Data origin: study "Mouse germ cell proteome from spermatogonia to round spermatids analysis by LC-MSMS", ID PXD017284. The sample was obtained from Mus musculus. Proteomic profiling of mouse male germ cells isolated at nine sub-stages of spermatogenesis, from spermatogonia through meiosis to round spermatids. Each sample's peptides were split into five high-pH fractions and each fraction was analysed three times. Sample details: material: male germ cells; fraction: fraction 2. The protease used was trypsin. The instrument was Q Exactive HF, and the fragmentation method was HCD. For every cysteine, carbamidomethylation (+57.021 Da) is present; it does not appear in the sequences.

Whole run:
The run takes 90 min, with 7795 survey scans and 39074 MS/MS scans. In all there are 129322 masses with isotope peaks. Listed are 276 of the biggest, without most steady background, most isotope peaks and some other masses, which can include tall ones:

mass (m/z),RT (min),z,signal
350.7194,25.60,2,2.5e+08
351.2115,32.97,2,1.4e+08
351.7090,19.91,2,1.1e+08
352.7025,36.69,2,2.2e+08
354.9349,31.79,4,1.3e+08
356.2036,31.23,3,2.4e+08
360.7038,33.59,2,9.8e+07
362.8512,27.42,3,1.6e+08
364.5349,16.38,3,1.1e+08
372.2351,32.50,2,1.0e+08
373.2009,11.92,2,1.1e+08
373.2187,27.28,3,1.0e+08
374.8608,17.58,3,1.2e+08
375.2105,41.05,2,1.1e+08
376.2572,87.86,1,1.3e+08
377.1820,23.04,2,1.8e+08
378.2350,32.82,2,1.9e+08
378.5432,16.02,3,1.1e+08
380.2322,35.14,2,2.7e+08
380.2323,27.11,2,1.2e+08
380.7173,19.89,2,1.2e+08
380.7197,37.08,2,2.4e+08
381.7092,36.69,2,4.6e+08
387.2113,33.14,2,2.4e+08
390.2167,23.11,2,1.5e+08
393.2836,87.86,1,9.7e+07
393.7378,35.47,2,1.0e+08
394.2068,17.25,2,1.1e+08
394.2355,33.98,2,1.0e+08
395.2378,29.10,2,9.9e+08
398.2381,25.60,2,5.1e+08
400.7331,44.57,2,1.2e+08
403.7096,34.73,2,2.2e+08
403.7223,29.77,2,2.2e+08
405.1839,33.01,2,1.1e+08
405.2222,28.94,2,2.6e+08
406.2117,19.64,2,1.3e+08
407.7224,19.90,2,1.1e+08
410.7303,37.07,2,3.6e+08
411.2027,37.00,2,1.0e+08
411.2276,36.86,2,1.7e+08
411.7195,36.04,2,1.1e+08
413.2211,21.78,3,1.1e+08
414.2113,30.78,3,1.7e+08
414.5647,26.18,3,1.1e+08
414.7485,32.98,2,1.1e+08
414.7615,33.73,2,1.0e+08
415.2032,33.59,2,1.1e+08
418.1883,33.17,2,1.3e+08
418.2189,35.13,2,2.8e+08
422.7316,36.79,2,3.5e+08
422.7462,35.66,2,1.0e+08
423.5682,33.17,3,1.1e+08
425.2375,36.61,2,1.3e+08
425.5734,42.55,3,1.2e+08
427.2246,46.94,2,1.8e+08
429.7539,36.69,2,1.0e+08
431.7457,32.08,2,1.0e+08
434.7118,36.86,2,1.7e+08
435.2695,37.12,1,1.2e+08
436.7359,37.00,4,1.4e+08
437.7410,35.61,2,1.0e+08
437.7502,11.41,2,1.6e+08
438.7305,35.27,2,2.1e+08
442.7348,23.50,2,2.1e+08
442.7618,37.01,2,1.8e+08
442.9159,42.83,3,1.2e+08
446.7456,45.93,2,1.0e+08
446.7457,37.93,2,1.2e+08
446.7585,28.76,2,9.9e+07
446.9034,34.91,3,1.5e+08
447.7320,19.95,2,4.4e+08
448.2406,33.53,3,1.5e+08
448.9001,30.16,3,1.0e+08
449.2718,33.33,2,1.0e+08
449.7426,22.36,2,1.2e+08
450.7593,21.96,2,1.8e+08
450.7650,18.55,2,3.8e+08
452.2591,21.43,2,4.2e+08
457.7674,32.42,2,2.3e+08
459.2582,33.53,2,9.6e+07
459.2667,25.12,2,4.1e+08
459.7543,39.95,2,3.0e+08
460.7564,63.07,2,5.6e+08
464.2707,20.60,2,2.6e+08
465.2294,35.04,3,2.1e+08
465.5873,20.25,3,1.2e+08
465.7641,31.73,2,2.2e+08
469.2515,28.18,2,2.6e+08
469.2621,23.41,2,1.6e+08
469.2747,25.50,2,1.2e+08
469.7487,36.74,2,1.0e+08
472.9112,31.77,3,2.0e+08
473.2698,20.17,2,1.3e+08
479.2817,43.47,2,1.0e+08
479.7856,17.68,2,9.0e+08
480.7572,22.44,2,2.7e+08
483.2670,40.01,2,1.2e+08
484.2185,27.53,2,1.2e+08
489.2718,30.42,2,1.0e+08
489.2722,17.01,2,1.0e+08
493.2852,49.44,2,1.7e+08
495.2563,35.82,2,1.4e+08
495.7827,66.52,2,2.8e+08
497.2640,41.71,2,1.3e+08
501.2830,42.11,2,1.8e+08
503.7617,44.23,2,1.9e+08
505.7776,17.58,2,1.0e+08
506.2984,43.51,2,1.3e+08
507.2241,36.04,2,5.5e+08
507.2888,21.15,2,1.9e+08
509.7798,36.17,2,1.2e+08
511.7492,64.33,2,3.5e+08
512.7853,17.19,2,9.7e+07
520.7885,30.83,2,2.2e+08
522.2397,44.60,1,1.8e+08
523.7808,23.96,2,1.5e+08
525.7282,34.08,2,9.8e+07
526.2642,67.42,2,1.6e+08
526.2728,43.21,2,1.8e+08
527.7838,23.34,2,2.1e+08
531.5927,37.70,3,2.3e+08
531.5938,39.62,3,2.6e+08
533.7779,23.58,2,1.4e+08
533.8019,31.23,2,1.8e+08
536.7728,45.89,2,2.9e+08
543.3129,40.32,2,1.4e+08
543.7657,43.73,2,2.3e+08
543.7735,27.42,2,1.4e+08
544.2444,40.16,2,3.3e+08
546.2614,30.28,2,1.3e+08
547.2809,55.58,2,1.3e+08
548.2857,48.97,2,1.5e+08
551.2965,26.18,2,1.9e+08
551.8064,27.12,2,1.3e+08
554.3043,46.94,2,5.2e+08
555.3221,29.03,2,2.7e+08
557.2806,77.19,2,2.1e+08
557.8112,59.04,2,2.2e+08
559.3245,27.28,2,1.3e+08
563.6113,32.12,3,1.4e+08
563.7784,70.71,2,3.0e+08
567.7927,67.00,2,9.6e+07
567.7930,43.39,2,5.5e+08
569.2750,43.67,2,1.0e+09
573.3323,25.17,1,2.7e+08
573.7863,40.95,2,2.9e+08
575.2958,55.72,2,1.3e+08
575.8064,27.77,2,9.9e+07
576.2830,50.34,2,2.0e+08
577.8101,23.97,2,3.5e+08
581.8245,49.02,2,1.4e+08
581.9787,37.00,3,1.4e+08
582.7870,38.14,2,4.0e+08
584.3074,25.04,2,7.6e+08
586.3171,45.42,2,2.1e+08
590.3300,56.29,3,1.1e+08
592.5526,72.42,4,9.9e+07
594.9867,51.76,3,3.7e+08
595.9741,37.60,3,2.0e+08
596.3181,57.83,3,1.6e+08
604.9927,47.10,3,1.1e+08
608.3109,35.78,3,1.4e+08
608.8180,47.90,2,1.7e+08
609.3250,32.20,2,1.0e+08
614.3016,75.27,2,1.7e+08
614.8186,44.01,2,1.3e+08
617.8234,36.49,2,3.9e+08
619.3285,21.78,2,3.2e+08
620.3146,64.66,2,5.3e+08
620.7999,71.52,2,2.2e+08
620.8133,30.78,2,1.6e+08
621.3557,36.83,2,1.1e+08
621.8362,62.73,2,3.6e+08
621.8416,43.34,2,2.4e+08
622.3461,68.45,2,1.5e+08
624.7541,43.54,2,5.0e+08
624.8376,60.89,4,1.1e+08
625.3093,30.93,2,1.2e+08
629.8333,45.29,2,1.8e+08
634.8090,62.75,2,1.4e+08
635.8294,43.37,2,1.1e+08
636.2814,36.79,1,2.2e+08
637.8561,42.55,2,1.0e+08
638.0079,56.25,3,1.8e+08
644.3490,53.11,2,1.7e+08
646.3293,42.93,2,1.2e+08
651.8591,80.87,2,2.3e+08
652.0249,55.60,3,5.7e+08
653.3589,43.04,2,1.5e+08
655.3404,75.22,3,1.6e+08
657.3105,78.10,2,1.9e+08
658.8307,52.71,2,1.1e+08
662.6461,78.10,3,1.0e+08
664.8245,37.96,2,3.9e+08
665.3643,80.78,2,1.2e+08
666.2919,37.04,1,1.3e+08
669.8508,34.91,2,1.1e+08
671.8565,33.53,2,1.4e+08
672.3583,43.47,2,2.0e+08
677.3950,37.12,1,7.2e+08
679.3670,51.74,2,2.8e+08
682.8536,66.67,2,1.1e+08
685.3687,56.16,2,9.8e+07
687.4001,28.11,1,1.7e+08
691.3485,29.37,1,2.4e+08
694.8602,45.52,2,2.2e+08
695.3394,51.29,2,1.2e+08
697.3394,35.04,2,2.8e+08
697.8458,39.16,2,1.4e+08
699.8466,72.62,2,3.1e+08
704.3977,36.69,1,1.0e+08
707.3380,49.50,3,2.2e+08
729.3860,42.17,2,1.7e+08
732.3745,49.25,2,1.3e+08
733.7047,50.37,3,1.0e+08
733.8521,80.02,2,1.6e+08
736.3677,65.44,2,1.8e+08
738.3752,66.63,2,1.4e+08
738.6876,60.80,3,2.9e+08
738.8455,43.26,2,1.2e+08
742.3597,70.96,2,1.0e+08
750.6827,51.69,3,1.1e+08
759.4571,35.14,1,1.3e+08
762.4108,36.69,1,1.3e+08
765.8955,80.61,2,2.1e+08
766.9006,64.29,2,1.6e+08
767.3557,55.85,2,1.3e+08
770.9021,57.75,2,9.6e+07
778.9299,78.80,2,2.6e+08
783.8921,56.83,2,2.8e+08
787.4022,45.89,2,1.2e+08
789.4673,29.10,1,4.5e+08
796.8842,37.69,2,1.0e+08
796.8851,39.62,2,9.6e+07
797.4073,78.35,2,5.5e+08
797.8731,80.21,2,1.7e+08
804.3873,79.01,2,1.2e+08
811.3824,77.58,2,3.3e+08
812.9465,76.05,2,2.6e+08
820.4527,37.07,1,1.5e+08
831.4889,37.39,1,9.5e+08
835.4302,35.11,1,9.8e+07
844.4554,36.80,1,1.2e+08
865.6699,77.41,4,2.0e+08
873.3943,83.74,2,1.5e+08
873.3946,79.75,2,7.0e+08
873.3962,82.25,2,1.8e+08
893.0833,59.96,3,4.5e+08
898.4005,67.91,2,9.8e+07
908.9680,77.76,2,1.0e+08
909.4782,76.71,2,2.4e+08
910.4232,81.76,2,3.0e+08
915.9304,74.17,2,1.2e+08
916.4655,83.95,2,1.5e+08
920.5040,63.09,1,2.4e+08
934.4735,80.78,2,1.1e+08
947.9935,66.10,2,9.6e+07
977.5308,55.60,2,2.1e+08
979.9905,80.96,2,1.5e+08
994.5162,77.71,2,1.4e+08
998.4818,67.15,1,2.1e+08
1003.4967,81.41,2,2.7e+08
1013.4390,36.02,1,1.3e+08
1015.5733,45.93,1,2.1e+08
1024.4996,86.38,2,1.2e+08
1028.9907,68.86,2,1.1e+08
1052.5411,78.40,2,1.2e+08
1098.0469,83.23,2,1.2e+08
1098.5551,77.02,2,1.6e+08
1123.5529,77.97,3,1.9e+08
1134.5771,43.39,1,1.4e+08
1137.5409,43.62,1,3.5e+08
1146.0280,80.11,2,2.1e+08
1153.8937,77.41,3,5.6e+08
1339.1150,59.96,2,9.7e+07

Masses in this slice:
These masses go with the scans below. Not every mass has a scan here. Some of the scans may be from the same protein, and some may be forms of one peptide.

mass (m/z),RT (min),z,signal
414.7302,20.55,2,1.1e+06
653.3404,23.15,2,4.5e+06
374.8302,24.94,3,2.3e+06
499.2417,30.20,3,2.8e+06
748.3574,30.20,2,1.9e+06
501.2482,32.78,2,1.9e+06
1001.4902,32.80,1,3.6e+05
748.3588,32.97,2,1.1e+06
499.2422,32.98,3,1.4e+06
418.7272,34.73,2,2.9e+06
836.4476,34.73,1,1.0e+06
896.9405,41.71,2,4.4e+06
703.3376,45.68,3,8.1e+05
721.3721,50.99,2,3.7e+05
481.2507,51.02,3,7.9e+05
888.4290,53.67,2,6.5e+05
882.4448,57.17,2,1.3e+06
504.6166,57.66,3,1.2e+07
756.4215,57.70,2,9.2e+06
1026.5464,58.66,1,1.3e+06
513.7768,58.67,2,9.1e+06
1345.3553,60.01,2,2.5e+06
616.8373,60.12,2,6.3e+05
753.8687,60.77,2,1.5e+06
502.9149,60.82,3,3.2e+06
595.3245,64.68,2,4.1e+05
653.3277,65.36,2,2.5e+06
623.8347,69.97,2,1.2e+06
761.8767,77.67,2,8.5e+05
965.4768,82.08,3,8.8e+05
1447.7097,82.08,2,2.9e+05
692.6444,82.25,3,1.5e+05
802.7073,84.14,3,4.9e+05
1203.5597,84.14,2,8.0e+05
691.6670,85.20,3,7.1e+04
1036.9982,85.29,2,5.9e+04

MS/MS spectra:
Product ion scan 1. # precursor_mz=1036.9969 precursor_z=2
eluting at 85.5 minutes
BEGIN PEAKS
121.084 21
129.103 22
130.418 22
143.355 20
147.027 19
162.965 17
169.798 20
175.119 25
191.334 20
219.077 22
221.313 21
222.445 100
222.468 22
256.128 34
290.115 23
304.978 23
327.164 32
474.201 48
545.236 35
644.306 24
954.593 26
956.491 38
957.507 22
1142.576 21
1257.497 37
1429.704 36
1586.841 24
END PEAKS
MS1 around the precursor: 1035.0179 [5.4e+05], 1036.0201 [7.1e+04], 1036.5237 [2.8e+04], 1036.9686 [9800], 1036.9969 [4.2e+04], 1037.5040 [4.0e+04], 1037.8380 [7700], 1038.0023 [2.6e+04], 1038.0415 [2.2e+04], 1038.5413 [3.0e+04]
What each peak is:
- 175.119: y1 +R
- 956.491: y8
- 1142.576: y9 +W
- 1429.704: y12 +SEA
- 256.128: b3 +(+42.01)-AAA
- 327.164: b4 +A
- 474.201: b5 +M(+15.99)
- 545.236: b6 +A
- 644.306: b7 +V
- 290.115: internal AAM(+15.99)
Interpretation: (+42.01)-AAAAM(+15.99)AVSEAWPELELAER
Estimated confidence: good, 90%

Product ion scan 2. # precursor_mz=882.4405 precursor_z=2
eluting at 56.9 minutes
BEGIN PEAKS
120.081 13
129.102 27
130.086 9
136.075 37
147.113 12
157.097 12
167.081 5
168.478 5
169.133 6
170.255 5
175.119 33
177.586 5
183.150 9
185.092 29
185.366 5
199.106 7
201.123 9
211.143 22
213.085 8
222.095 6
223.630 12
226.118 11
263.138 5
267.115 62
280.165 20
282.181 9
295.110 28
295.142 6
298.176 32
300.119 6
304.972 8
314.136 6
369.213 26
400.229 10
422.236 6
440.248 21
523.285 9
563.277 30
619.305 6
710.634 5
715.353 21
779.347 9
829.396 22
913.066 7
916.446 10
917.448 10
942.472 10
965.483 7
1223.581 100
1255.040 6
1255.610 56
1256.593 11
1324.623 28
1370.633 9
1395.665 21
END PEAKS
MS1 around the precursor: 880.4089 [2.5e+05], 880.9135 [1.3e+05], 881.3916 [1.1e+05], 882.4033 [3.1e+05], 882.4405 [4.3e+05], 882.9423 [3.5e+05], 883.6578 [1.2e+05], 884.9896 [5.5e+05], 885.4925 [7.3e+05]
What each peak is:
- 175.119: y1 +R
- 563.277: y5
- 779.347: y7 +TD
- 1223.581: y11
- 1324.623: y12 +T
- 1395.665: y13 +A
- 185.092: b2 +SP
- 298.176: b3 +L
- 369.213: b4 +A
- 440.248: b5 +A
- 167.081: b2-H2O
- 280.165: b3-H2O
- 422.236: b5-H2O
- 523.285: b6-H2O
- 157.097: a2
- 183.150: internal PL-CO
- 199.106: internal TP
- 201.123: internal VT
- 211.143: internal PL
- 282.181: internal PLA
- 120.081: immonium F
Interpretation: SPLAATPTFVTDSETAR
Estimated confidence: firm, 99%
Probably co-isolated: MYVDPSEINPSMPQR (2+), giving b2 295.110, y3 400.229, y6 715.353, y7 829.396, y8 942.472, y11 1255.610, y12 1370.633

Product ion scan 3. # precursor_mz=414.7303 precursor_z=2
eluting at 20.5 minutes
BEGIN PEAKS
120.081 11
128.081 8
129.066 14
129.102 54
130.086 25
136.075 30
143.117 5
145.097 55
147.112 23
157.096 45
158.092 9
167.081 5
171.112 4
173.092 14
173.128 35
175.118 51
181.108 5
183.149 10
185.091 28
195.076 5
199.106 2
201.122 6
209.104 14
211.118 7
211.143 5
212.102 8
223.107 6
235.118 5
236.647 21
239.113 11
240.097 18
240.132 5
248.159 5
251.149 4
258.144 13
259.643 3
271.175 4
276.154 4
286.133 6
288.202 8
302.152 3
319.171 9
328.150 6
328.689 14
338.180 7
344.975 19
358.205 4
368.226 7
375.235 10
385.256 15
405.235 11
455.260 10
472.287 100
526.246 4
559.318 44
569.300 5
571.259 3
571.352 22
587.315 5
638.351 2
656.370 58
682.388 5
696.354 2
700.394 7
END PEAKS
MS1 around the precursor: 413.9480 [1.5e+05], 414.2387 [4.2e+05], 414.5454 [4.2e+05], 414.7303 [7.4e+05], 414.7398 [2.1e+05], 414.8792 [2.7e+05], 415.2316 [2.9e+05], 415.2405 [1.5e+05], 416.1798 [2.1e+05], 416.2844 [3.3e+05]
What each peak is:
- 175.118: y1 +R
- 288.202: y2 +L
- 375.235: y3 +S
- 472.287: y4 +P
- 236.647: y4++
- 559.318: y5 +S
- 656.370: y6 +P
- 328.689: y6++
- 173.092: b2 +TA
- 158.092: y1-NH3
- 271.175: y2-NH3
- 358.205: y3-NH3
- 455.260: y4-NH3
- 145.097: a2
- 157.096: internal PS-CO
- 167.081: internal PS-H2O
- 173.128: internal SL-CO
- 185.091: internal PS
- 201.122: internal SL
Interpretation: TAPSPSLR
Estimated confidence: firm, 99%

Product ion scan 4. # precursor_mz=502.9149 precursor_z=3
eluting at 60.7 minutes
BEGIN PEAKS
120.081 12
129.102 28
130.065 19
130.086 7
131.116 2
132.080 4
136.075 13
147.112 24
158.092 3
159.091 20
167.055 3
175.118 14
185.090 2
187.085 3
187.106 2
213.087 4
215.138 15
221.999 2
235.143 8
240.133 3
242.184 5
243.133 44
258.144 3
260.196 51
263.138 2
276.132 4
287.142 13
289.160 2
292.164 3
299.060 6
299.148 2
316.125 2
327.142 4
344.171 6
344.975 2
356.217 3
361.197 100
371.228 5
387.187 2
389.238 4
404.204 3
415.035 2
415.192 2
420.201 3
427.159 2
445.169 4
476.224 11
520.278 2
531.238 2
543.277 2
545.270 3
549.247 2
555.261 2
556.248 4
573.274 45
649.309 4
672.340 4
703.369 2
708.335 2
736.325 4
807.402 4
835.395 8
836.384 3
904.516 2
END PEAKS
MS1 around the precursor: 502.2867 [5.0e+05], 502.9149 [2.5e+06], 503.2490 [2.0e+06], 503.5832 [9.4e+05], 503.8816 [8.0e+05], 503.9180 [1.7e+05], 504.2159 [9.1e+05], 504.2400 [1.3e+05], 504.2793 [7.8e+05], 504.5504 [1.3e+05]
What each peak is:
- 175.118: y1 +R
- 361.197: y2 +W
- 476.224: y3 +D
- 573.274: y4 +P
- 287.142: y4++
- 672.340: y5 +V
- 263.138: b2 +VY
- 520.278: b4 +KE
- 835.395: b6 +EW
- 158.092: y1-NH3
- 344.171: y2-NH3
- 555.261: y4-H2O
- 556.248: y4-NH3
- 235.143: a2
- 807.402: a6
- 185.090: internal PD-CO
- 213.087: internal PD
- 240.133: internal KE-H2O
- 258.144: internal KE
- 292.164: internal YK
- 316.125: internal EW
- 387.187: internal KEE
- 427.159: internal EEW-H2O
- 445.169: internal EEW
- 136.075: immonium Y
- 159.091: immonium W
Interpretation: VYKEEWVPDWR
Estimated confidence: firm, 99%

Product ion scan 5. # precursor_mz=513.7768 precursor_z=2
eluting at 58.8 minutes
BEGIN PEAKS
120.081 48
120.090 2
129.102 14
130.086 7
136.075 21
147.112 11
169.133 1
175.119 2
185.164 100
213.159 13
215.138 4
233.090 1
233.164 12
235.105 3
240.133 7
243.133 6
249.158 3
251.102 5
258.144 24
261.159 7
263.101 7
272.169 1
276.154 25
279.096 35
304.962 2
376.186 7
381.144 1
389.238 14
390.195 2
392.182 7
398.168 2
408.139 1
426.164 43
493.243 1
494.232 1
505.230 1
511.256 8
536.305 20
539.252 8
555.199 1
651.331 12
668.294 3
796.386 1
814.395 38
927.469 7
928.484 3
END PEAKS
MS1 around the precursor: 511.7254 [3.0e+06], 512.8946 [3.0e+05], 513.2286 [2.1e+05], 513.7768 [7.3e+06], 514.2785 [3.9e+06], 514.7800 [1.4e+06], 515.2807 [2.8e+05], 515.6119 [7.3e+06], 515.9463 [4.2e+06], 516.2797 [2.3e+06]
What each peak is:
- 147.112: y1 +K
- 276.154: y2 +E
- 389.238: y3 +I
- 536.305: y4 +F
- 651.331: y5 +D
- 814.395: y6 +Y
- 213.159: b2 +VI
- 129.102: y1-H2O
- 130.086: y1-NH3
- 258.144: y2-H2O
- 796.386: y6-H2O
- 185.164: a2
- 215.138: internal IE-CO
- 233.164: internal FI-CO
- 235.105: internal DF-CO
- 243.133: internal IE
- 251.102: internal YD-CO
- 261.159: internal FI
- 263.101: internal DF
- 279.096: internal YD
- 376.186: internal DFI
- 392.182: internal IYD
- 426.164: internal YDF
- 505.230: internal DFIE
- 539.252: internal IYDF
- 120.081: immonium F
- 136.075: immonium Y
Interpretation: VIYDFIEK
Estimated confidence: firm, 99%

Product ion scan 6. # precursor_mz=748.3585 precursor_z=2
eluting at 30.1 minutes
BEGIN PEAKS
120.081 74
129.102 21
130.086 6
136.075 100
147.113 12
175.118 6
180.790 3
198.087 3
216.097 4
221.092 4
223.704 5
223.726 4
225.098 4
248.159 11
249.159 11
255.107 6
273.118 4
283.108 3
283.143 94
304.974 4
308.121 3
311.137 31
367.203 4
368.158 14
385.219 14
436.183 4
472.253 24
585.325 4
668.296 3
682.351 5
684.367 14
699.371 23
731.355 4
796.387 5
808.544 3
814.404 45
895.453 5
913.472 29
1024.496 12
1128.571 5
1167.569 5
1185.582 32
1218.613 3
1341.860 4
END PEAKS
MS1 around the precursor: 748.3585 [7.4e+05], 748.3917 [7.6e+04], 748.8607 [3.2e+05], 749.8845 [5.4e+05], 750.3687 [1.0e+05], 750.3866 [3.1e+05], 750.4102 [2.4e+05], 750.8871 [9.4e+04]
What each peak is:
- 147.113: y1 +K
- 248.159: y2 +T
- 385.219: y3 +H
- 472.253: y4 +S
- 585.325: y5 +I
- 699.371: y6 +N
- 814.404: y7 +N(+0.98)
- 913.472: y8 +V
- 1128.571: y10 +SQ
- 1185.582: y11 +G
- 311.137: b2 +FY
- 368.158: b3 +G
- 129.102: y1-H2O
- 130.086: y1-NH3
- 367.203: y3-H2O
- 682.351: y6-NH3
- 796.387: y7-H2O
- 895.453: y8-H2O
- 1024.496: y9-NH3
- 1167.569: y11-H2O
- 283.143: a2
- 198.087: internal SQ-H2O
- 216.097: internal SQ
- 221.092: internal YG
- 225.098: internal SH
- 255.107: internal GSQ-H2O
- 273.118: internal GSQ
- 308.121: internal YGS
- 436.183: internal YGSQ
- 120.081: immonium F
- 136.075: immonium Y
Interpretation: FYGSQVN(+0.98)NISHTK
Estimated confidence: firm, 99%

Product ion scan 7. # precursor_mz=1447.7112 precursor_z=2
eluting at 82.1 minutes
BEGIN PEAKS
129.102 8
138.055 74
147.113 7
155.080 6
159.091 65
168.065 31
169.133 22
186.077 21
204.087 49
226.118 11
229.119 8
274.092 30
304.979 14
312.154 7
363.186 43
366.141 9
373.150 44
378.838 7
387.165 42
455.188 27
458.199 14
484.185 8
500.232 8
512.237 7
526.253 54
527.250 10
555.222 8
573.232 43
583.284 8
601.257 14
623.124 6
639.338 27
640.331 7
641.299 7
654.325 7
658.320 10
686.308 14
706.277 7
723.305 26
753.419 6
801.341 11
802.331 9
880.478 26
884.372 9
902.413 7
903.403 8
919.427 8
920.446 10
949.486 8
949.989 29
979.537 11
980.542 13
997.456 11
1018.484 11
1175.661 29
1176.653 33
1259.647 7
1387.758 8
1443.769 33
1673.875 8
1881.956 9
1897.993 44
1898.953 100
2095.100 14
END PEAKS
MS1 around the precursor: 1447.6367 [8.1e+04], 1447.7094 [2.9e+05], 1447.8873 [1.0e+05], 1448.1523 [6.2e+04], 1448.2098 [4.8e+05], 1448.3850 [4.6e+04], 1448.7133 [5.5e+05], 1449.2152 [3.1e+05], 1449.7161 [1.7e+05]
What each peak is:
- 147.113: y1 +K
- 363.186: y3 +SE
- 526.253: y4 +Y
- 639.338: y5 +I
- 880.478: y7 +QI
- 979.537: y8 +V
- 1175.661: y10 +PV
- 1443.769: y13 +GPN
- 1897.993: y17
- 949.486: y17++
- 387.165: b3 +AEW
- 458.199: b4 +A
- 573.232: b5 +D
- 686.308: b6 +I
- 801.341: b7 +D
- 997.456: b9 +PV
- 129.102: y1-H2O
- 555.222: b5-H2O
- 658.320: a6
- 312.154: internal DPV
- 373.150: internal WAD
- 455.188: internal PQND
- 159.091: immonium W
- 980.542: y8 iso1
Interpretation: AEWADIDPVPQNDGPNPVVQIIYSEK
Estimated confidence: firm, 99%

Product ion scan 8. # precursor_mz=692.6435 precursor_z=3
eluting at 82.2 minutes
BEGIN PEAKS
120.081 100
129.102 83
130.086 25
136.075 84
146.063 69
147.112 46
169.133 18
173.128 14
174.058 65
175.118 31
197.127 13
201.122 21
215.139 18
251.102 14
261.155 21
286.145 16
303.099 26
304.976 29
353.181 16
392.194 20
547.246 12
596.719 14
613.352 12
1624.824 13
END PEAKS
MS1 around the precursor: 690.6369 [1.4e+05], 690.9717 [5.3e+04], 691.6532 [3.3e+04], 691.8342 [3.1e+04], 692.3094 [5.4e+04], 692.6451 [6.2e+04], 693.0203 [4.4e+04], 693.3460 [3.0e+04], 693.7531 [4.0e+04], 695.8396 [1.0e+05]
What each peak is: no ion series assigned
Interpretation: no peptide assigned

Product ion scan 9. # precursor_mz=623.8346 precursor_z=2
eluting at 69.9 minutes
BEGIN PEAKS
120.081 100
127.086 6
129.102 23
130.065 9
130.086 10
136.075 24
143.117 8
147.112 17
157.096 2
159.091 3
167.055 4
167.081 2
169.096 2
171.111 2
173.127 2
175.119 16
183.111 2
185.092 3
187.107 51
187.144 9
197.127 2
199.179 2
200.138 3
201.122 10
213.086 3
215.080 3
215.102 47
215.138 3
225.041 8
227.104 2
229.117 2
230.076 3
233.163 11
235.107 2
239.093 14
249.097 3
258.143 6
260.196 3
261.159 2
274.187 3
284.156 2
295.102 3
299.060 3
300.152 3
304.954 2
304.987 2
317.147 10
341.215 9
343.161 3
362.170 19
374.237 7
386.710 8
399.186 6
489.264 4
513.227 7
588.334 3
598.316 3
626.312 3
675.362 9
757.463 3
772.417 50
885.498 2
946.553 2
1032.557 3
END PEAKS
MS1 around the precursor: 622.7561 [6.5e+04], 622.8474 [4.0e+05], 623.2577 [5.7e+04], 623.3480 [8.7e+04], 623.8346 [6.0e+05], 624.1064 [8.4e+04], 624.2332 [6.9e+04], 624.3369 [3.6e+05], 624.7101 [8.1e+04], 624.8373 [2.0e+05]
What each peak is:
- 147.112: y1 +K
- 260.196: y2 +L
- 374.237: y3 +N
- 489.264: y4 +D
- 588.334: y5 +V
- 675.362: y6 +S
- 772.417: y7 +P
- 386.710: y7++
- 885.498: y8 +L
- 1032.557: y9 +F
- 215.102: b2 +DV
- 362.170: b3 +F
- 129.102: y1-H2O
- 130.086: y1-NH3
- 187.107: a2
- 157.096: internal PS-CO
- 167.081: internal PS-H2O
- 185.092: internal PS
- 230.076: internal DN
- 233.163: internal FL-CO
- 261.159: internal FL
- 343.161: internal DNL
- 399.186: internal PSVD
- 513.227: internal PSVDN
- 626.312: internal PSVDNL
- 120.081: immonium F
Interpretation: DVFLPSVDNLK
Estimated confidence: firm, 99%

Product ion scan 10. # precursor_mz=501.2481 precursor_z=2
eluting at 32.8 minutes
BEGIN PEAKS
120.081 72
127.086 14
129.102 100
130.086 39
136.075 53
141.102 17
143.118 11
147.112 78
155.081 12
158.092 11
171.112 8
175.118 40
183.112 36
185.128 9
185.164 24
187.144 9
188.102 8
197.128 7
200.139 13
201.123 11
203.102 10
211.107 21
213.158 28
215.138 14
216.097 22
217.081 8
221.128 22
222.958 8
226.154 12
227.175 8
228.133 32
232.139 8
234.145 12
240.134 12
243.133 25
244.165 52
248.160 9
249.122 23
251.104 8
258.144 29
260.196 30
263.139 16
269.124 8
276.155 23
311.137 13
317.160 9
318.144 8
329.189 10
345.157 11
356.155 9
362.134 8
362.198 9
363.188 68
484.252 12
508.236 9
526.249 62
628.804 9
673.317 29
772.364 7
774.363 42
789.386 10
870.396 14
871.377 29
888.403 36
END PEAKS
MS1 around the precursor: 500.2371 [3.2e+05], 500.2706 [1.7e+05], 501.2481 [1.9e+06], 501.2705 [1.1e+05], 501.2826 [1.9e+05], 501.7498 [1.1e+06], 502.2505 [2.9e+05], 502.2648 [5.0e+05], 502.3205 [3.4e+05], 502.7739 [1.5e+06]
What each peak is:
- 147.112: y1 +K
- 276.155: y2 +E
- 363.188: y3 +S
- 526.249: y4 +Y
- 673.317: y5 +F
- 774.363: y6 +T
- 888.403: y7 +N
- 228.133: b2 +IN
- 129.102: y1-H2O
- 130.086: y1-NH3
- 258.144: y2-H2O
- 508.236: y4-H2O
- 870.396: y7-H2O
- 871.377: y7-NH3
- 211.107: b2-NH3
- 200.139: a2
- 188.102: internal NT-CO
- 216.097: internal NT
- 217.081: internal SE
- 221.128: internal TF-CO
- 249.122: internal TF
- 251.104: internal YS
- 311.137: internal FY
- 120.081: immonium F
- 136.075: immonium Y
Interpretation: INTFYSEK
Estimated confidence: firm, 99%

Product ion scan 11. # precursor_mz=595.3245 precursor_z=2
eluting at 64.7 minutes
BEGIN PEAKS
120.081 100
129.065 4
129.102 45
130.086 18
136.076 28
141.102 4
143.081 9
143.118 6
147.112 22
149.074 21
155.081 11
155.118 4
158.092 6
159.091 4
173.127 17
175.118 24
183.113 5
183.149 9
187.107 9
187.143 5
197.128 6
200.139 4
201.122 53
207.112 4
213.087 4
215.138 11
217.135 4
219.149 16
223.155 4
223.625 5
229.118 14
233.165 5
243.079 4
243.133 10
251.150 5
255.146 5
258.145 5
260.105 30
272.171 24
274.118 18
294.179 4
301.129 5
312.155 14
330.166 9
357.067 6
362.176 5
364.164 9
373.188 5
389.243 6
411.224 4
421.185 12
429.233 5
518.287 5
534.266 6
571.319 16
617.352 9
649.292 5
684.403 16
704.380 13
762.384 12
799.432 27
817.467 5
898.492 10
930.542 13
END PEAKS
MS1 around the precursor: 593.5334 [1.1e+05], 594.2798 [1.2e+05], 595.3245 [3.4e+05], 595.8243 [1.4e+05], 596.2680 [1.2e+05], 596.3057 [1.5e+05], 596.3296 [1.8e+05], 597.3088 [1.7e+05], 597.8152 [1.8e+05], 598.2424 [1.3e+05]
What each peak is:
- 147.112: y1 +K
- 389.243: y3 +IE
- 518.287: y4 +E
- 617.352: y5 +V
- 704.380: y6 +S
- 817.467: y7 +L
- 930.542: y8 +L
- 260.105: b2 +MQ
- 373.188: b3 +L
- 129.102: y1-H2O
- 130.086: y1-NH3
- 258.145: y2-H2O
- 243.079: b2-NH3
Interpretation: MQLLSVEIEK
Estimated confidence: firm, 99%

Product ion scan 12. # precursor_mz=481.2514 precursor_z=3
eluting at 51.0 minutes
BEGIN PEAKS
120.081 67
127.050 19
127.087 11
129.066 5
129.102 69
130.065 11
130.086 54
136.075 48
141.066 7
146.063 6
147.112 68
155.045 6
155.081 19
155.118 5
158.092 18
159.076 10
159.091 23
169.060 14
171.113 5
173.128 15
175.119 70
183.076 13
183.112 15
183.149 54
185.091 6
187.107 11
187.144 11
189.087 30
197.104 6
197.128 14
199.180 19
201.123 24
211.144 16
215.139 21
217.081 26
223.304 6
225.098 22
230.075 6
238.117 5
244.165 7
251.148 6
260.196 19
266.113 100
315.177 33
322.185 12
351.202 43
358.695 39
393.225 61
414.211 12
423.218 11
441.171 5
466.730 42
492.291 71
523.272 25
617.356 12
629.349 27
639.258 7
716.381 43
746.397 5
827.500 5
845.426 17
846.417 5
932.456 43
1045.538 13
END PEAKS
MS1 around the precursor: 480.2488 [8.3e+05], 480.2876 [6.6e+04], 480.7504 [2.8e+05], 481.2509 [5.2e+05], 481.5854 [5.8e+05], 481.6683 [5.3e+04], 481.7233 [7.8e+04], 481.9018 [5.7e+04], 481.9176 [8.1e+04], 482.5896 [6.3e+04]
What each peak is:
- 175.119: y1 +R
- 322.185: y2 +F
- 393.225: y3 +A
- 492.291: y4 +V
- 629.349: y5 +H
- 315.177: y5++
- 716.381: y6 +S
- 358.695: y6++
- 845.426: y7 +E
- 423.218: y7++
- 932.456: y8 +S
- 466.730: y8++
- 1045.538: y9 +L
- 523.272: y9++
- 158.092: y1-NH3
- 414.211: y7-H2O++
- 169.060: b2-H2O
- 266.113: b3-H2O
- 159.076: a2
- 127.087: internal GP-CO
- 155.081: internal GP
- 171.113: internal VA
- 173.128: internal LS-CO
- 183.112: internal LS-H2O
- 183.149: internal PL-CO
- 189.087: internal SE-CO
- 197.104: internal SH-CO
- 201.123: internal LS
- 211.144: internal PL
- 217.081: internal SE
- 225.098: internal SH
- 441.171: internal SESH
- 120.081: immonium F
Interpretation: EGPLLSESHVAFR
Estimated confidence: firm, 99%

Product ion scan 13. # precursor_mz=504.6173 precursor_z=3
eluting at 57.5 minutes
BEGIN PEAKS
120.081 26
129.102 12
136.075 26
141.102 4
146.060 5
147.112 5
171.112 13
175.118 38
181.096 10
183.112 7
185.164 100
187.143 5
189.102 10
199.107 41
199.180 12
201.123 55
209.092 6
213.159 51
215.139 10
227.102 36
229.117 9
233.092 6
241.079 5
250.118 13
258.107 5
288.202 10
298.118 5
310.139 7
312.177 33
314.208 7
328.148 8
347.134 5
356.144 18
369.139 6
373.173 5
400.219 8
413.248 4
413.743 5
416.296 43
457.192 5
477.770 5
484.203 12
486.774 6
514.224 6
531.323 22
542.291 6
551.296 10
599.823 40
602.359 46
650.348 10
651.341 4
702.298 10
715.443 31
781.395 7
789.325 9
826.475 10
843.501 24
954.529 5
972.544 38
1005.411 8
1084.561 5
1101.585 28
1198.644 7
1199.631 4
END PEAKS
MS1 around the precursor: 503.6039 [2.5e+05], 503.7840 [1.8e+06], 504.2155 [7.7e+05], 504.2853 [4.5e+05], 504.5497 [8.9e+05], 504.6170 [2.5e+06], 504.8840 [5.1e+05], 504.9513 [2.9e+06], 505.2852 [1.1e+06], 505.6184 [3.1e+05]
What each peak is:
- 175.118: y1 +R
- 288.202: y2 +L
- 416.296: y3 +K
- 531.323: y4 +D
- 602.359: y5 +A
- 715.443: y6 +L
- 843.501: y7 +Q
- 972.544: y8 +E
- 486.774: y8++
- 1101.585: y9 +E
- 551.296: y9++
- 1198.644: y10 +P
- 599.823: y10++
- 400.219: y10+++
- 650.348: y11++ +T
- 213.159: b2 +VL
- 314.208: b3 +T
- 826.475: y7-NH3
- 413.248: y7-H2O++
- 413.743: y7-NH3++
- 954.529: y8-H2O
- 477.770: y8-H2O++
- 1084.561: y9-NH3
- 542.291: y9-H2O++
- 185.164: a2
- 171.112: internal TP-CO
- 181.096: internal TP-H2O
- 187.143: internal LT-CO
- 199.107: internal TP
- 209.092: internal PE-H2O
- 215.139: internal LT
- 227.102: internal PE
- 258.107: internal EQ
- 310.139: internal TPE-H2O
- 328.148: internal TPE
- 356.144: internal PEE
- 457.192: internal TPEE
- 484.203: internal PEEQ
Interpretation: VLTPEEQLADKLR
Estimated confidence: firm, 99%

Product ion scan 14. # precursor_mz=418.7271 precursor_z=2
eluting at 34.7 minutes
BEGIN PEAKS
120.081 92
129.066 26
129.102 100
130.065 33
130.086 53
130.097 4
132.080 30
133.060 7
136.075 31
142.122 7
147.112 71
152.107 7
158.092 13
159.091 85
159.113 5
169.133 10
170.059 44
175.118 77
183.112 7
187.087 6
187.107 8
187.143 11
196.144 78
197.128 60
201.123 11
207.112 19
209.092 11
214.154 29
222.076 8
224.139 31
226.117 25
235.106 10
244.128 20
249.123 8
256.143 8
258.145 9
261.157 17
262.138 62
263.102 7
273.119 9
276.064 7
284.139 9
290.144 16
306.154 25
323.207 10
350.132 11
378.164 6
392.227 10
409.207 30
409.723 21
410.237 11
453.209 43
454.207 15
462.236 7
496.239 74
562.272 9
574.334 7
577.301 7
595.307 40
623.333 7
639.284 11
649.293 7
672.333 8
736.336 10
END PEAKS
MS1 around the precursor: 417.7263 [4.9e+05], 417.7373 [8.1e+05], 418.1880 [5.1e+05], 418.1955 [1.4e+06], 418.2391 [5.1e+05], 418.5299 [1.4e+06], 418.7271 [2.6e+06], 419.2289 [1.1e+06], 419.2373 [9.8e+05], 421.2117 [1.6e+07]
What each peak is:
- 147.112: y1 +K
- 262.138: y2 +D
- 409.207: y3 +F
- 496.239: y4 +S
- 595.307: y5 +V
- 129.102: y1-H2O
- 130.086: y1-NH3
- 244.128: y2-H2O
- 577.301: y5-H2O
- 224.139: b2-H2O
- 323.207: b3-H2O
- 410.237: b4-H2O
- 672.333: b6-H2O
- 214.154: a2
- 409.723: precursor-H2O++
- 350.132: internal SFD
- 120.081: immonium F
Interpretation: QIVSFDK
Estimated confidence: firm, 99%

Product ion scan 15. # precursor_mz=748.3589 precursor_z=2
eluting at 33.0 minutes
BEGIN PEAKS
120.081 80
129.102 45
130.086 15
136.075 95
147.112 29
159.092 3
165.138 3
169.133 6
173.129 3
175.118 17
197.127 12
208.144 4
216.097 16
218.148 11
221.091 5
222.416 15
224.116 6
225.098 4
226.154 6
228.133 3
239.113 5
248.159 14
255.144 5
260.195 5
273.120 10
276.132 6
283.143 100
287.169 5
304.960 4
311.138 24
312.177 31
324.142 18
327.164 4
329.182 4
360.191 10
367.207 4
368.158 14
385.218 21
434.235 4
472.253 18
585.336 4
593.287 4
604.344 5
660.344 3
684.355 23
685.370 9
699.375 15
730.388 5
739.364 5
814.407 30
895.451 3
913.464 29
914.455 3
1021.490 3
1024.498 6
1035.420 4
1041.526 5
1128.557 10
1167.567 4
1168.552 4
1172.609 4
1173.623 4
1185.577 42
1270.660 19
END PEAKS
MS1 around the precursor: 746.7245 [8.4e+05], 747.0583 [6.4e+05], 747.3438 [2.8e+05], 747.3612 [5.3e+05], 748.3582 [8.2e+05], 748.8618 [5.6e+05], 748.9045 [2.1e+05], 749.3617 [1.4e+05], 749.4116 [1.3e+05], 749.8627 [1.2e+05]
The same precursor as scan 6, but 3 min later. The peaks in common include scan 6's y3, y4, y5, y6, y7, y8, y10 and y11.
What each peak is:
- 147.112: y1 +K
- 248.159: y2 +T
- 385.218: y3 +H
- 472.253: y4 +S
- 585.336: y5 +I
- 699.375: y6 +N
- 814.407: y7 +N(+0.98)
- 913.464: y8 +V
- 1041.526: y9 +Q
- 1128.557: y10 +S
- 1185.577: y11 +G
- 593.287: y11++
- 311.138: b2 +FY
- 368.158: b3 +G
- 129.102: y1-H2O
- 130.086: y1-NH3
- 367.207: y3-H2O
- 895.451: y8-H2O
- 1024.498: y9-NH3
- 1167.567: y11-H2O
- 1168.552: y11-NH3
- 283.143: a2
- 739.364: precursor-H2O++
- 216.097: internal SQ
- 221.091: internal YG
- 225.098: internal SH
- 228.133: internal QV
- 239.113: internal HT
- 273.120: internal GSQ
- 120.081: immonium F
- 136.075: immonium Y
Interpretation: FYGSQVN(+0.98)NISHTK
Estimated confidence: firm, 98%

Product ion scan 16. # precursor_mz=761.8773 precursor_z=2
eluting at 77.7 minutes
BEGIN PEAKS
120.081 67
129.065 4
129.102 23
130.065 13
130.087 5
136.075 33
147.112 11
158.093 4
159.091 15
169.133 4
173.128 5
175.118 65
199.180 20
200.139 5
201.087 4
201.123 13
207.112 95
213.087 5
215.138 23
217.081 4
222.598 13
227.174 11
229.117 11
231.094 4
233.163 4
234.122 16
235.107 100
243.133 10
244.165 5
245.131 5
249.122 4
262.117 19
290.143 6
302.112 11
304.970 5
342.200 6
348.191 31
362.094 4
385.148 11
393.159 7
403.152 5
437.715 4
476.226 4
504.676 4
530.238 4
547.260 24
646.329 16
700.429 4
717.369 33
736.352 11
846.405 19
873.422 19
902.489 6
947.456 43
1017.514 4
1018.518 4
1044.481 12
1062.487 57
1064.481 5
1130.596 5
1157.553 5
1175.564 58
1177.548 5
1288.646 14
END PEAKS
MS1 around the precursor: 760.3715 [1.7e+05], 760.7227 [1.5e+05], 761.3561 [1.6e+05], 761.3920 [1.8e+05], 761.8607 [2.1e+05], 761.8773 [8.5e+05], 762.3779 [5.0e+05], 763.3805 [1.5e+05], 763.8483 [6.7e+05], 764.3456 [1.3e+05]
What each peak is:
- 175.118: y1 +R
- 290.143: y2 +D
- 476.226: y3 +W
- 547.260: y4 +A
- 646.329: y5 +V
- 717.369: y6 +A
- 846.405: y7 +E
- 947.456: y8 +T
- 1062.487: y9 +D
- 1175.564: y10 +L
- 1288.646: y11 +I
- 235.107: b2 +SF
- 348.191: b3 +I
- 158.093: y1-NH3
- 530.238: y4-NH3
- 1044.481: y9-H2O
- 1157.553: y10-H2O
- 207.112: a2
- 199.180: internal IL-CO
- 201.087: internal EA
- 201.123: internal LD-CO
- 217.081: internal DT
- 227.174: internal IL
- 229.117: internal LD
- 302.112: internal WD
- 342.200: internal ILD
- 120.081: immonium F
- 159.091: immonium W
Interpretation: SFILDTEAVAWDR
Estimated confidence: firm, 99%

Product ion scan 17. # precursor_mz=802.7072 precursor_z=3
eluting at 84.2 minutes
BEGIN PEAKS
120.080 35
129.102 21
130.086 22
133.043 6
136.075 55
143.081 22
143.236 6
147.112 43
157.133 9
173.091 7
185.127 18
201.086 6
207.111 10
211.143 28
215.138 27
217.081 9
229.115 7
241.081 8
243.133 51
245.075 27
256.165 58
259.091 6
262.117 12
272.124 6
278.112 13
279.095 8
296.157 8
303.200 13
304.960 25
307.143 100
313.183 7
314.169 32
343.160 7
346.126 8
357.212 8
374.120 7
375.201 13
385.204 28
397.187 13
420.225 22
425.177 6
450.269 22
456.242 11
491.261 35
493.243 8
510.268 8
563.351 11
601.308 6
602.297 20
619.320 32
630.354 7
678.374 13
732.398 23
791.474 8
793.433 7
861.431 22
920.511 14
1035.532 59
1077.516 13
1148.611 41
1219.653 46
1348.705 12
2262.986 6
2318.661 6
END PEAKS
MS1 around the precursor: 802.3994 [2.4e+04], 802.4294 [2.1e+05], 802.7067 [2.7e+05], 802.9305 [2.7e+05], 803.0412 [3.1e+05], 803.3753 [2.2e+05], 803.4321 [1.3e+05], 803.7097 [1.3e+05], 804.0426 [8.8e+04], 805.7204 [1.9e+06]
What each peak is:
- 147.112: y1 +K
- 307.143: y2 +C
- 420.225: y3 +I
- 491.261: y4 +A
- 619.320: y5 +Q
- 732.398: y6 +L
- 1077.516: y9 +SEE
- 278.112: b3 +YGG
- 425.177: b4 +F
- 129.102: y1-H2O
- 130.086: y1-NH3
- 602.297: y5-NH3
- 397.187: a4
- 256.165: internal LAA
- 262.117: internal GGF
- 313.183: internal LQA
- 374.120: internal DEE
- 375.201: internal GGFL
- 120.080: immonium F
- 133.043: immonium C(cam)
- 136.075: immonium Y
Interpretation: YGGFLLAAYDEESEELQAICK
Estimated confidence: firm, 99%

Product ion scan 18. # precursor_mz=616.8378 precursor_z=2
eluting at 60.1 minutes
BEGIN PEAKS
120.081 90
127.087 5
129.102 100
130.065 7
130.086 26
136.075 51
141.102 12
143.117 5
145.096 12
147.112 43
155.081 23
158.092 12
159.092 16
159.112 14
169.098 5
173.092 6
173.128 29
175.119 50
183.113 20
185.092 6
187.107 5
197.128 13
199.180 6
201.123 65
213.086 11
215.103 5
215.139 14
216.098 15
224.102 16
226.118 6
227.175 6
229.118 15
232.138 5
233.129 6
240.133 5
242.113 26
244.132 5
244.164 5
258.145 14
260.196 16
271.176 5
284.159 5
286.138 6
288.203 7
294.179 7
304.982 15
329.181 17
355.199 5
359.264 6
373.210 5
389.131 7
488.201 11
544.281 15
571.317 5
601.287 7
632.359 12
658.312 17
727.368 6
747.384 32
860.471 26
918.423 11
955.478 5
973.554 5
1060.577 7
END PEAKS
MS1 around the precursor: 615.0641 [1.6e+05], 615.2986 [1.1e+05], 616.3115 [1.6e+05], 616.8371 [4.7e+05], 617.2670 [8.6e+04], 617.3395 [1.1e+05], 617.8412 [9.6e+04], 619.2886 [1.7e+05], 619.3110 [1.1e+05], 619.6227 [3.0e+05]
What each peak is:
- 147.112: y1 +K
- 260.196: y2 +L
- 359.264: y3 +V
- 632.359: y6 +SAD
- 747.384: y7 +N(+0.98)
- 860.471: y8 +I
- 973.554: y9 +L
- 1060.577: y10 +S
- 173.092: b2 +AT
- 373.210: b4 +SL
- 129.102: y1-H2O
- 130.086: y1-NH3
- 155.081: b2-H2O
- 242.113: b3-H2O
- 355.199: b4-H2O
- 955.478: b10-H2O
- 145.096: a2
- 286.138: internal ADV
- 389.131: internal N(+0.98)SAD
Interpretation: ATSLIN(+0.98)SADVLK
Estimated confidence: firm, 99%

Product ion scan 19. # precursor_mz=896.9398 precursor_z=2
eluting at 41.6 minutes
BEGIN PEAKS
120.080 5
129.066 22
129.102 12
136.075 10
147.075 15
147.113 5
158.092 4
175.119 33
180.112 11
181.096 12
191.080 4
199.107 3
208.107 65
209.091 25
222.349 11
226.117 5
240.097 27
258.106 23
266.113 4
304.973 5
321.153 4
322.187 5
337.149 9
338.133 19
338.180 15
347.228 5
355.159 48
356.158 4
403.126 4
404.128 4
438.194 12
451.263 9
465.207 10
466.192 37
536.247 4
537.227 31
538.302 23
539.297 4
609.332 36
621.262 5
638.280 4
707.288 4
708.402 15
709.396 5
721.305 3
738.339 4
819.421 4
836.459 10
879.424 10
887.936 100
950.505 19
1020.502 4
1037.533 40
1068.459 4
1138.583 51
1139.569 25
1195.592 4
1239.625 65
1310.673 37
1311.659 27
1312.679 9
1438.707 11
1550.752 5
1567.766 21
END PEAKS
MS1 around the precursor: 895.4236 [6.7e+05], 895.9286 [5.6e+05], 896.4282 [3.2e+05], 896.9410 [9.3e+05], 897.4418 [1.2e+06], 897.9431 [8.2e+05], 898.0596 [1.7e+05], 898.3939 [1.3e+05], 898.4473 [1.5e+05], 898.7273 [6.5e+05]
What each peak is:
- 175.119: y1 +R
- 338.180: y2 +Y
- 451.263: y3 +L
- 538.302: y4 +S
- 609.332: y5 +A
- 708.402: y6 +V
- 836.459: y7 +Q
- 950.505: y8 +N
- 1037.533: y9 +S
- 1138.583: y10 +T
- 1239.625: y11 +T
- 1310.673: y12 +A
- 1438.707: y13 +Q
- 1567.766: y14 +E
- 226.117: b2 +QP
- 355.159: b3 +E
- 158.092: y1-NH3
- 321.153: y2-NH3
- 1020.502: y9-NH3
- 1550.752: y14-NH3
- 208.107: b2-H2O
- 209.091: b2-NH3
- 337.149: b3-H2O
- 338.133: b3-NH3
- 465.207: b4-H2O
- 466.192: b4-NH3
- 536.247: b5-H2O
- 537.227: b5-NH3
- 638.280: b6-NH3
- 738.339: b7-H2O
- 1068.459: b10-NH3
- 887.936: precursor-H2O++
- 240.097: internal EQ-H2O
- 258.106: internal EQ
- 136.075: immonium Y
Interpretation: QPEQATTSNQVASLYR
Estimated confidence: firm, 99%

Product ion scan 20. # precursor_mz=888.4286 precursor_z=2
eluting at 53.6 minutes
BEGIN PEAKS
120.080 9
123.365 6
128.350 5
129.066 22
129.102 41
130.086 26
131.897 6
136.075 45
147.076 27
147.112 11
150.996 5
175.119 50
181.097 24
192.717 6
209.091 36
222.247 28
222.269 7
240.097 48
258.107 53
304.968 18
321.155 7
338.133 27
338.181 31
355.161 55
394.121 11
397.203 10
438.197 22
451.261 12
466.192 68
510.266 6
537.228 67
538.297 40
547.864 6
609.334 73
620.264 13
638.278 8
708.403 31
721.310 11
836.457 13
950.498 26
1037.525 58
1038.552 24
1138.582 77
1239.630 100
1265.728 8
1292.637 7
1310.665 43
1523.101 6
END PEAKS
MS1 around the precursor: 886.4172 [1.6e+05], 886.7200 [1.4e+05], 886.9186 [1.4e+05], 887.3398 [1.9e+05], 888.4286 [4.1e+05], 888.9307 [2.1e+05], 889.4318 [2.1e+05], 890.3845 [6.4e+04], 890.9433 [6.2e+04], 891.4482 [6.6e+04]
Against scan 19, the neutral mass is about 17.02 Da lighter. The peaks in common include scan 19's y5, y6, y7, y8, y9, y10, y11 and y12. Moved by the same mass: scan 19's b2 to 209.091, b3 to 338.133.
What each peak is:
- 175.119: y1 +R
- 338.181: y2 +Y
- 451.261: y3 +L
- 538.297: y4 +S
- 609.334: y5 +A
- 708.403: y6 +V
- 836.457: y7 +Q
- 950.498: y8 +N
- 1037.525: y9 +S
- 1138.582: y10 +T
- 1239.630: y11 +T
- 1310.665: y12 +A
- 209.091: b2 +(-17.03)-QP
- 338.133: b3 +E
- 466.192: b4 +Q
- 537.228: b5 +A
- 638.278: b6 +T
- 321.155: y2-NH3
- 510.266: y9-H2O++
- 620.264: b6-H2O
- 721.310: b7-H2O
- 181.097: a2
- 438.197: a4
- 240.097: internal EQ-H2O
- 258.107: internal EQ
- 355.161: internal PEQ
- 136.075: immonium Y
Interpretation: (-17.03)-QPEQATTSNQVASLYR
Estimated confidence: firm, 99%

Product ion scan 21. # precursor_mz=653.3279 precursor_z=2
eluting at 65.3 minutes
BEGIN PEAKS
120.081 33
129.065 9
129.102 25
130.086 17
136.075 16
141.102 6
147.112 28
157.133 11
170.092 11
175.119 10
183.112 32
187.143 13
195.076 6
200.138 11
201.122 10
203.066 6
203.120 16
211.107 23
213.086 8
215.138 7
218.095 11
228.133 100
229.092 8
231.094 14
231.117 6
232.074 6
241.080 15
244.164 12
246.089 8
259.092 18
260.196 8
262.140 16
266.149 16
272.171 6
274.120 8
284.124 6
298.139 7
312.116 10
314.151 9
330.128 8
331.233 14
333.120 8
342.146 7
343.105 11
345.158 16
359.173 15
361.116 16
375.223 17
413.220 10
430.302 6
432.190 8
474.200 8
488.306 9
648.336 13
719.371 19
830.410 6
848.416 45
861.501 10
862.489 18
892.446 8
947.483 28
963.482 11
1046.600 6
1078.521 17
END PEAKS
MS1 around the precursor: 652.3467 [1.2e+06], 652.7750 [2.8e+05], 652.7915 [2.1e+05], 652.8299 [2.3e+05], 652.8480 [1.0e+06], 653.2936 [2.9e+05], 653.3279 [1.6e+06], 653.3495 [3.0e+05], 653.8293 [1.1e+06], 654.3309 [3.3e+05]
What each peak is:
- 147.112: y1 +K
- 262.140: y2 +D
- 375.223: y3 +L
- 488.306: y4 +L
- 648.336: y5 +C
- 719.371: y6 +A
- 848.416: y7 +E
- 947.483: y8 +V
- 1078.521: y9 +M
- 228.133: b2 +LN
- 359.173: b3 +M
- 129.102: y1-H2O
- 130.086: y1-NH3
- 830.410: y7-H2O
- 211.107: b2-NH3
- 342.146: b3-NH3
- 200.138: a2
- 203.120: internal MV-CO
- 218.095: internal NM-CO
- 231.117: internal MV
- 232.074: internal AC
- 246.089: internal NM
- 274.120: internal CL
- 343.105: internal EAC-H2O
- 345.158: internal NMV
- 361.116: internal EAC
- 474.200: internal NMVE
Interpretation: LNMVEACLLDK
Estimated confidence: firm, 99%

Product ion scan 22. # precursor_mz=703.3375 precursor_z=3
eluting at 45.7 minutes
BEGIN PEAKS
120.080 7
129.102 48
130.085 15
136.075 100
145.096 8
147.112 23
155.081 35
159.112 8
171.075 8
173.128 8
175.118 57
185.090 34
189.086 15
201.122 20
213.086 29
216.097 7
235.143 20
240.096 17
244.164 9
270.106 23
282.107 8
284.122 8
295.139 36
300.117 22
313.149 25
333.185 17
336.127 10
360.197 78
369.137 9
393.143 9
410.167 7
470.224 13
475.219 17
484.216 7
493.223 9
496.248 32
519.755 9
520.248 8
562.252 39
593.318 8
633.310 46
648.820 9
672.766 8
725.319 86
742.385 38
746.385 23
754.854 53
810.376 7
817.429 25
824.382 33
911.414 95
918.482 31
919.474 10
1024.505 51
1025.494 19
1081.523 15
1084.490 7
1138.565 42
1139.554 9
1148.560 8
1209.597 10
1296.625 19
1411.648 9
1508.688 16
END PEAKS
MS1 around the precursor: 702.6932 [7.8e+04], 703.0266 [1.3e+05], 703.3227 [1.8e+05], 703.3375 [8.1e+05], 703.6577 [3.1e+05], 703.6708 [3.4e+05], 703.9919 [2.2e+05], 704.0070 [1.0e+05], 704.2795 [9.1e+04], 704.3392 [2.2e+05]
What each peak is:
- 175.118: y1 +R
- 360.197: y3 +GQ
- 475.219: y4 +D
- 562.252: y5 +S
- 725.319: y6 +Y
- 824.382: y7 +V
- 911.414: y8 +S
- 1024.505: y9 +L
- 493.223: b9++
- 1084.490: b10 +V
- 336.127: b3-H2O
- 393.143: b4-H2O
- 484.216: b9-H2O++
- 189.086: a2
- 284.122: internal PGE
- 136.075: immonium Y
Interpretation: ESHGKPGEYVLSVYSDGQR
Estimated confidence: firm, 99%
Probably co-isolated: ATDPSQPDSAGYTALHYASR (3+), giving y3 333.185, y4 496.248, y5 633.310, y6 746.385, y7 817.429, y11 1209.597, y12 1296.625, y13 1411.648

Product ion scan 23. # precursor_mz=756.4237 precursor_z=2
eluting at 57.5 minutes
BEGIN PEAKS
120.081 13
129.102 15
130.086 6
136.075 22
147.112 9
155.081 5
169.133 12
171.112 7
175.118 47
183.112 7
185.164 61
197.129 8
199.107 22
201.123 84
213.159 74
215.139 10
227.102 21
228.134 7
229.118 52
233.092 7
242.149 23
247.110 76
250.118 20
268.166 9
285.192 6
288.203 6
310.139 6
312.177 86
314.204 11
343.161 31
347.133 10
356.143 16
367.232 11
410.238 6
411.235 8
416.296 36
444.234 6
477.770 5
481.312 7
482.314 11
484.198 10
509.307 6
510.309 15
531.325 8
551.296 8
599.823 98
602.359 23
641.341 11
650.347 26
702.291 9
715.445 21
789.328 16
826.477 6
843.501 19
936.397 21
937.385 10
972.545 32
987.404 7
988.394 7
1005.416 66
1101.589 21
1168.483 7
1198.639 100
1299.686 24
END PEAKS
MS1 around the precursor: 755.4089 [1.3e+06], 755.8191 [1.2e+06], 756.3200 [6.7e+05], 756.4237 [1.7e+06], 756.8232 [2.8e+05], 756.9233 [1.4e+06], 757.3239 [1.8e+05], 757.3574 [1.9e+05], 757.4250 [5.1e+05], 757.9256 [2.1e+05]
The same neutral mass as scan 13, at another charge and at about the same time. Shared peaks include scan 13's y6, y7, y8, y9, y9++, y10, y10++ and y11++.
What each peak is:
- 175.118: y1 +R
- 288.203: y2 +L
- 416.296: y3 +K
- 531.325: y4 +D
- 602.359: y5 +A
- 715.445: y6 +L
- 843.501: y7 +Q
- 972.545: y8 +E
- 1101.589: y9 +E
- 551.296: y9++
- 1198.639: y10 +P
- 599.823: y10++
- 1299.686: y11 +T
- 650.347: y11++
- 213.159: b2 +VL
- 314.204: b3 +T
- 826.477: y7-NH3
- 477.770: y8-H2O++
- 641.341: y11-H2O++
- 185.164: a2
- 171.112: internal TP-CO
- 197.129: internal LT-H2O
- 199.107: internal TP
- 215.139: internal LT
- 227.102: internal PE
- 242.149: internal QL
- 356.143: internal PEE
Interpretation: VLTPEEQLADKLR
Estimated confidence: firm, 99%

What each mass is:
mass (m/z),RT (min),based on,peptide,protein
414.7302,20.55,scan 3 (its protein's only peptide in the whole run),TAPSPSLR,Sgo2a (rests on one peptide)
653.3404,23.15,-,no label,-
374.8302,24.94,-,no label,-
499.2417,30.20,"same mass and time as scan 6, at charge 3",FYGSQVN(+0.98)NISHTK,Wasl
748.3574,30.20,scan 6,FYGSQVN(+0.98)NISHTK,Wasl
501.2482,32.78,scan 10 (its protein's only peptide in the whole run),INTFYSEK,Xpr1 (rests on one peptide)
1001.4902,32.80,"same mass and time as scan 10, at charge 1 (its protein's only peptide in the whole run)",INTFYSEK,Xpr1 (rests on one peptide)
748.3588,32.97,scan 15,FYGSQVN(+0.98)NISHTK,Wasl
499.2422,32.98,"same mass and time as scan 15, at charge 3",FYGSQVN(+0.98)NISHTK,Wasl
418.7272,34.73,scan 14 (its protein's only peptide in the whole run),QIVSFDK,Tbx1 (or a close relative) (rests on one peptide)
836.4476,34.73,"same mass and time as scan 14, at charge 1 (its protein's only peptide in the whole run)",QIVSFDK,Tbx1 (or a close relative) (rests on one peptide)
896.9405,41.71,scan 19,QPEQATTSNQVASLYR,Lig1
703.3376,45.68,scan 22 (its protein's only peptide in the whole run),ESHGKPGEYVLSVYSDGQR,Fer (rests on one peptide)
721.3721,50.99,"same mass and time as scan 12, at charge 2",EGPLLSESHVAFR,Nr2c1
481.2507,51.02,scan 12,EGPLLSESHVAFR,Nr2c1
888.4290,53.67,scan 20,(-17.03)-QPEQATTSNQVASLYR,Lig1
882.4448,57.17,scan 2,SPLAATPTFVTDSETAR,Nr2c1
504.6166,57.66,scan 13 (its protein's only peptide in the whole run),VLTPEEQLADKLR,Eif3j1 (or a close relative) (rests on one peptide)
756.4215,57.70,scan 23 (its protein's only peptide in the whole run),VLTPEEQLADKLR,Eif3j1 (or a close relative) (rests on one peptide)
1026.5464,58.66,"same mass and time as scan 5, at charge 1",VIYDFIEK,Wasl
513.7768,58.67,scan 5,VIYDFIEK,Wasl
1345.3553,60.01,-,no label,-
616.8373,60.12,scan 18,ATSLIN(+0.98)SADVLK,Polr3g
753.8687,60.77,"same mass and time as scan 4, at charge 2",VYKEEWVPDWR,Polr3g
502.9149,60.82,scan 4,VYKEEWVPDWR,Polr3g
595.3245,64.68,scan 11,MQLLSVEIEK,Khdrbs1
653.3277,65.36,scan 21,LNMVEACLLDK,Ifi30
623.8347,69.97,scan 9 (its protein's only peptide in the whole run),DVFLPSVDNLK,Lman2l (rests on one peptide)
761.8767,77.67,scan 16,SFILDTEAVAWDR,Lig1
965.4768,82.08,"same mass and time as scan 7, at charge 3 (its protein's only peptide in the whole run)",AEWADIDPVPQNDGPNPVVQIIYSEK,Fnta (rests on one peptide)
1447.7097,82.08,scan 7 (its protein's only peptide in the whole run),AEWADIDPVPQNDGPNPVVQIIYSEK,Fnta (rests on one peptide)
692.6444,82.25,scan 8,no label,-
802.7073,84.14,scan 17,YGGFLLAAYDEESEELQAICK,Lig1
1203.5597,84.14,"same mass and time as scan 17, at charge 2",YGGFLLAAYDEESEELQAICK,Lig1
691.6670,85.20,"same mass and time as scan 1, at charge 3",(+42.01)-AAAAM(+15.99)AVSEAWPELELAER,Lrrc47
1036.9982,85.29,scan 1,(+42.01)-AAAAM(+15.99)AVSEAWPELELAER,Lrrc47

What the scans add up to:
- Scans 2 and 12: 2 peptides of Nuclear receptor subfamily 2 group C member 1 (Nr2c1, Q505F1). These scans cover residues 203-219 and 352-364 of its 590 residues.
- Scans 4 and 18: 2 peptides of DNA-directed RNA polymerase III subunit RPC7 (Polr3g, Q6NXY9). These scans cover residues 95-105 and 133-144 of its 223 residues.
- Scans 5, 6 and 15: 2 peptides of Actin nucleation-promoting factor WASL (Wasl, Q91YD9). These scans cover residues 171-183 and 251-258 of its 501 residues.
- Scans 16, 17, 19 and 20: 3 peptides of DNA ligase 1 (Lig1, P37913). These scans cover residues 613-625, 773-793 and 881-896 of its 916 residues.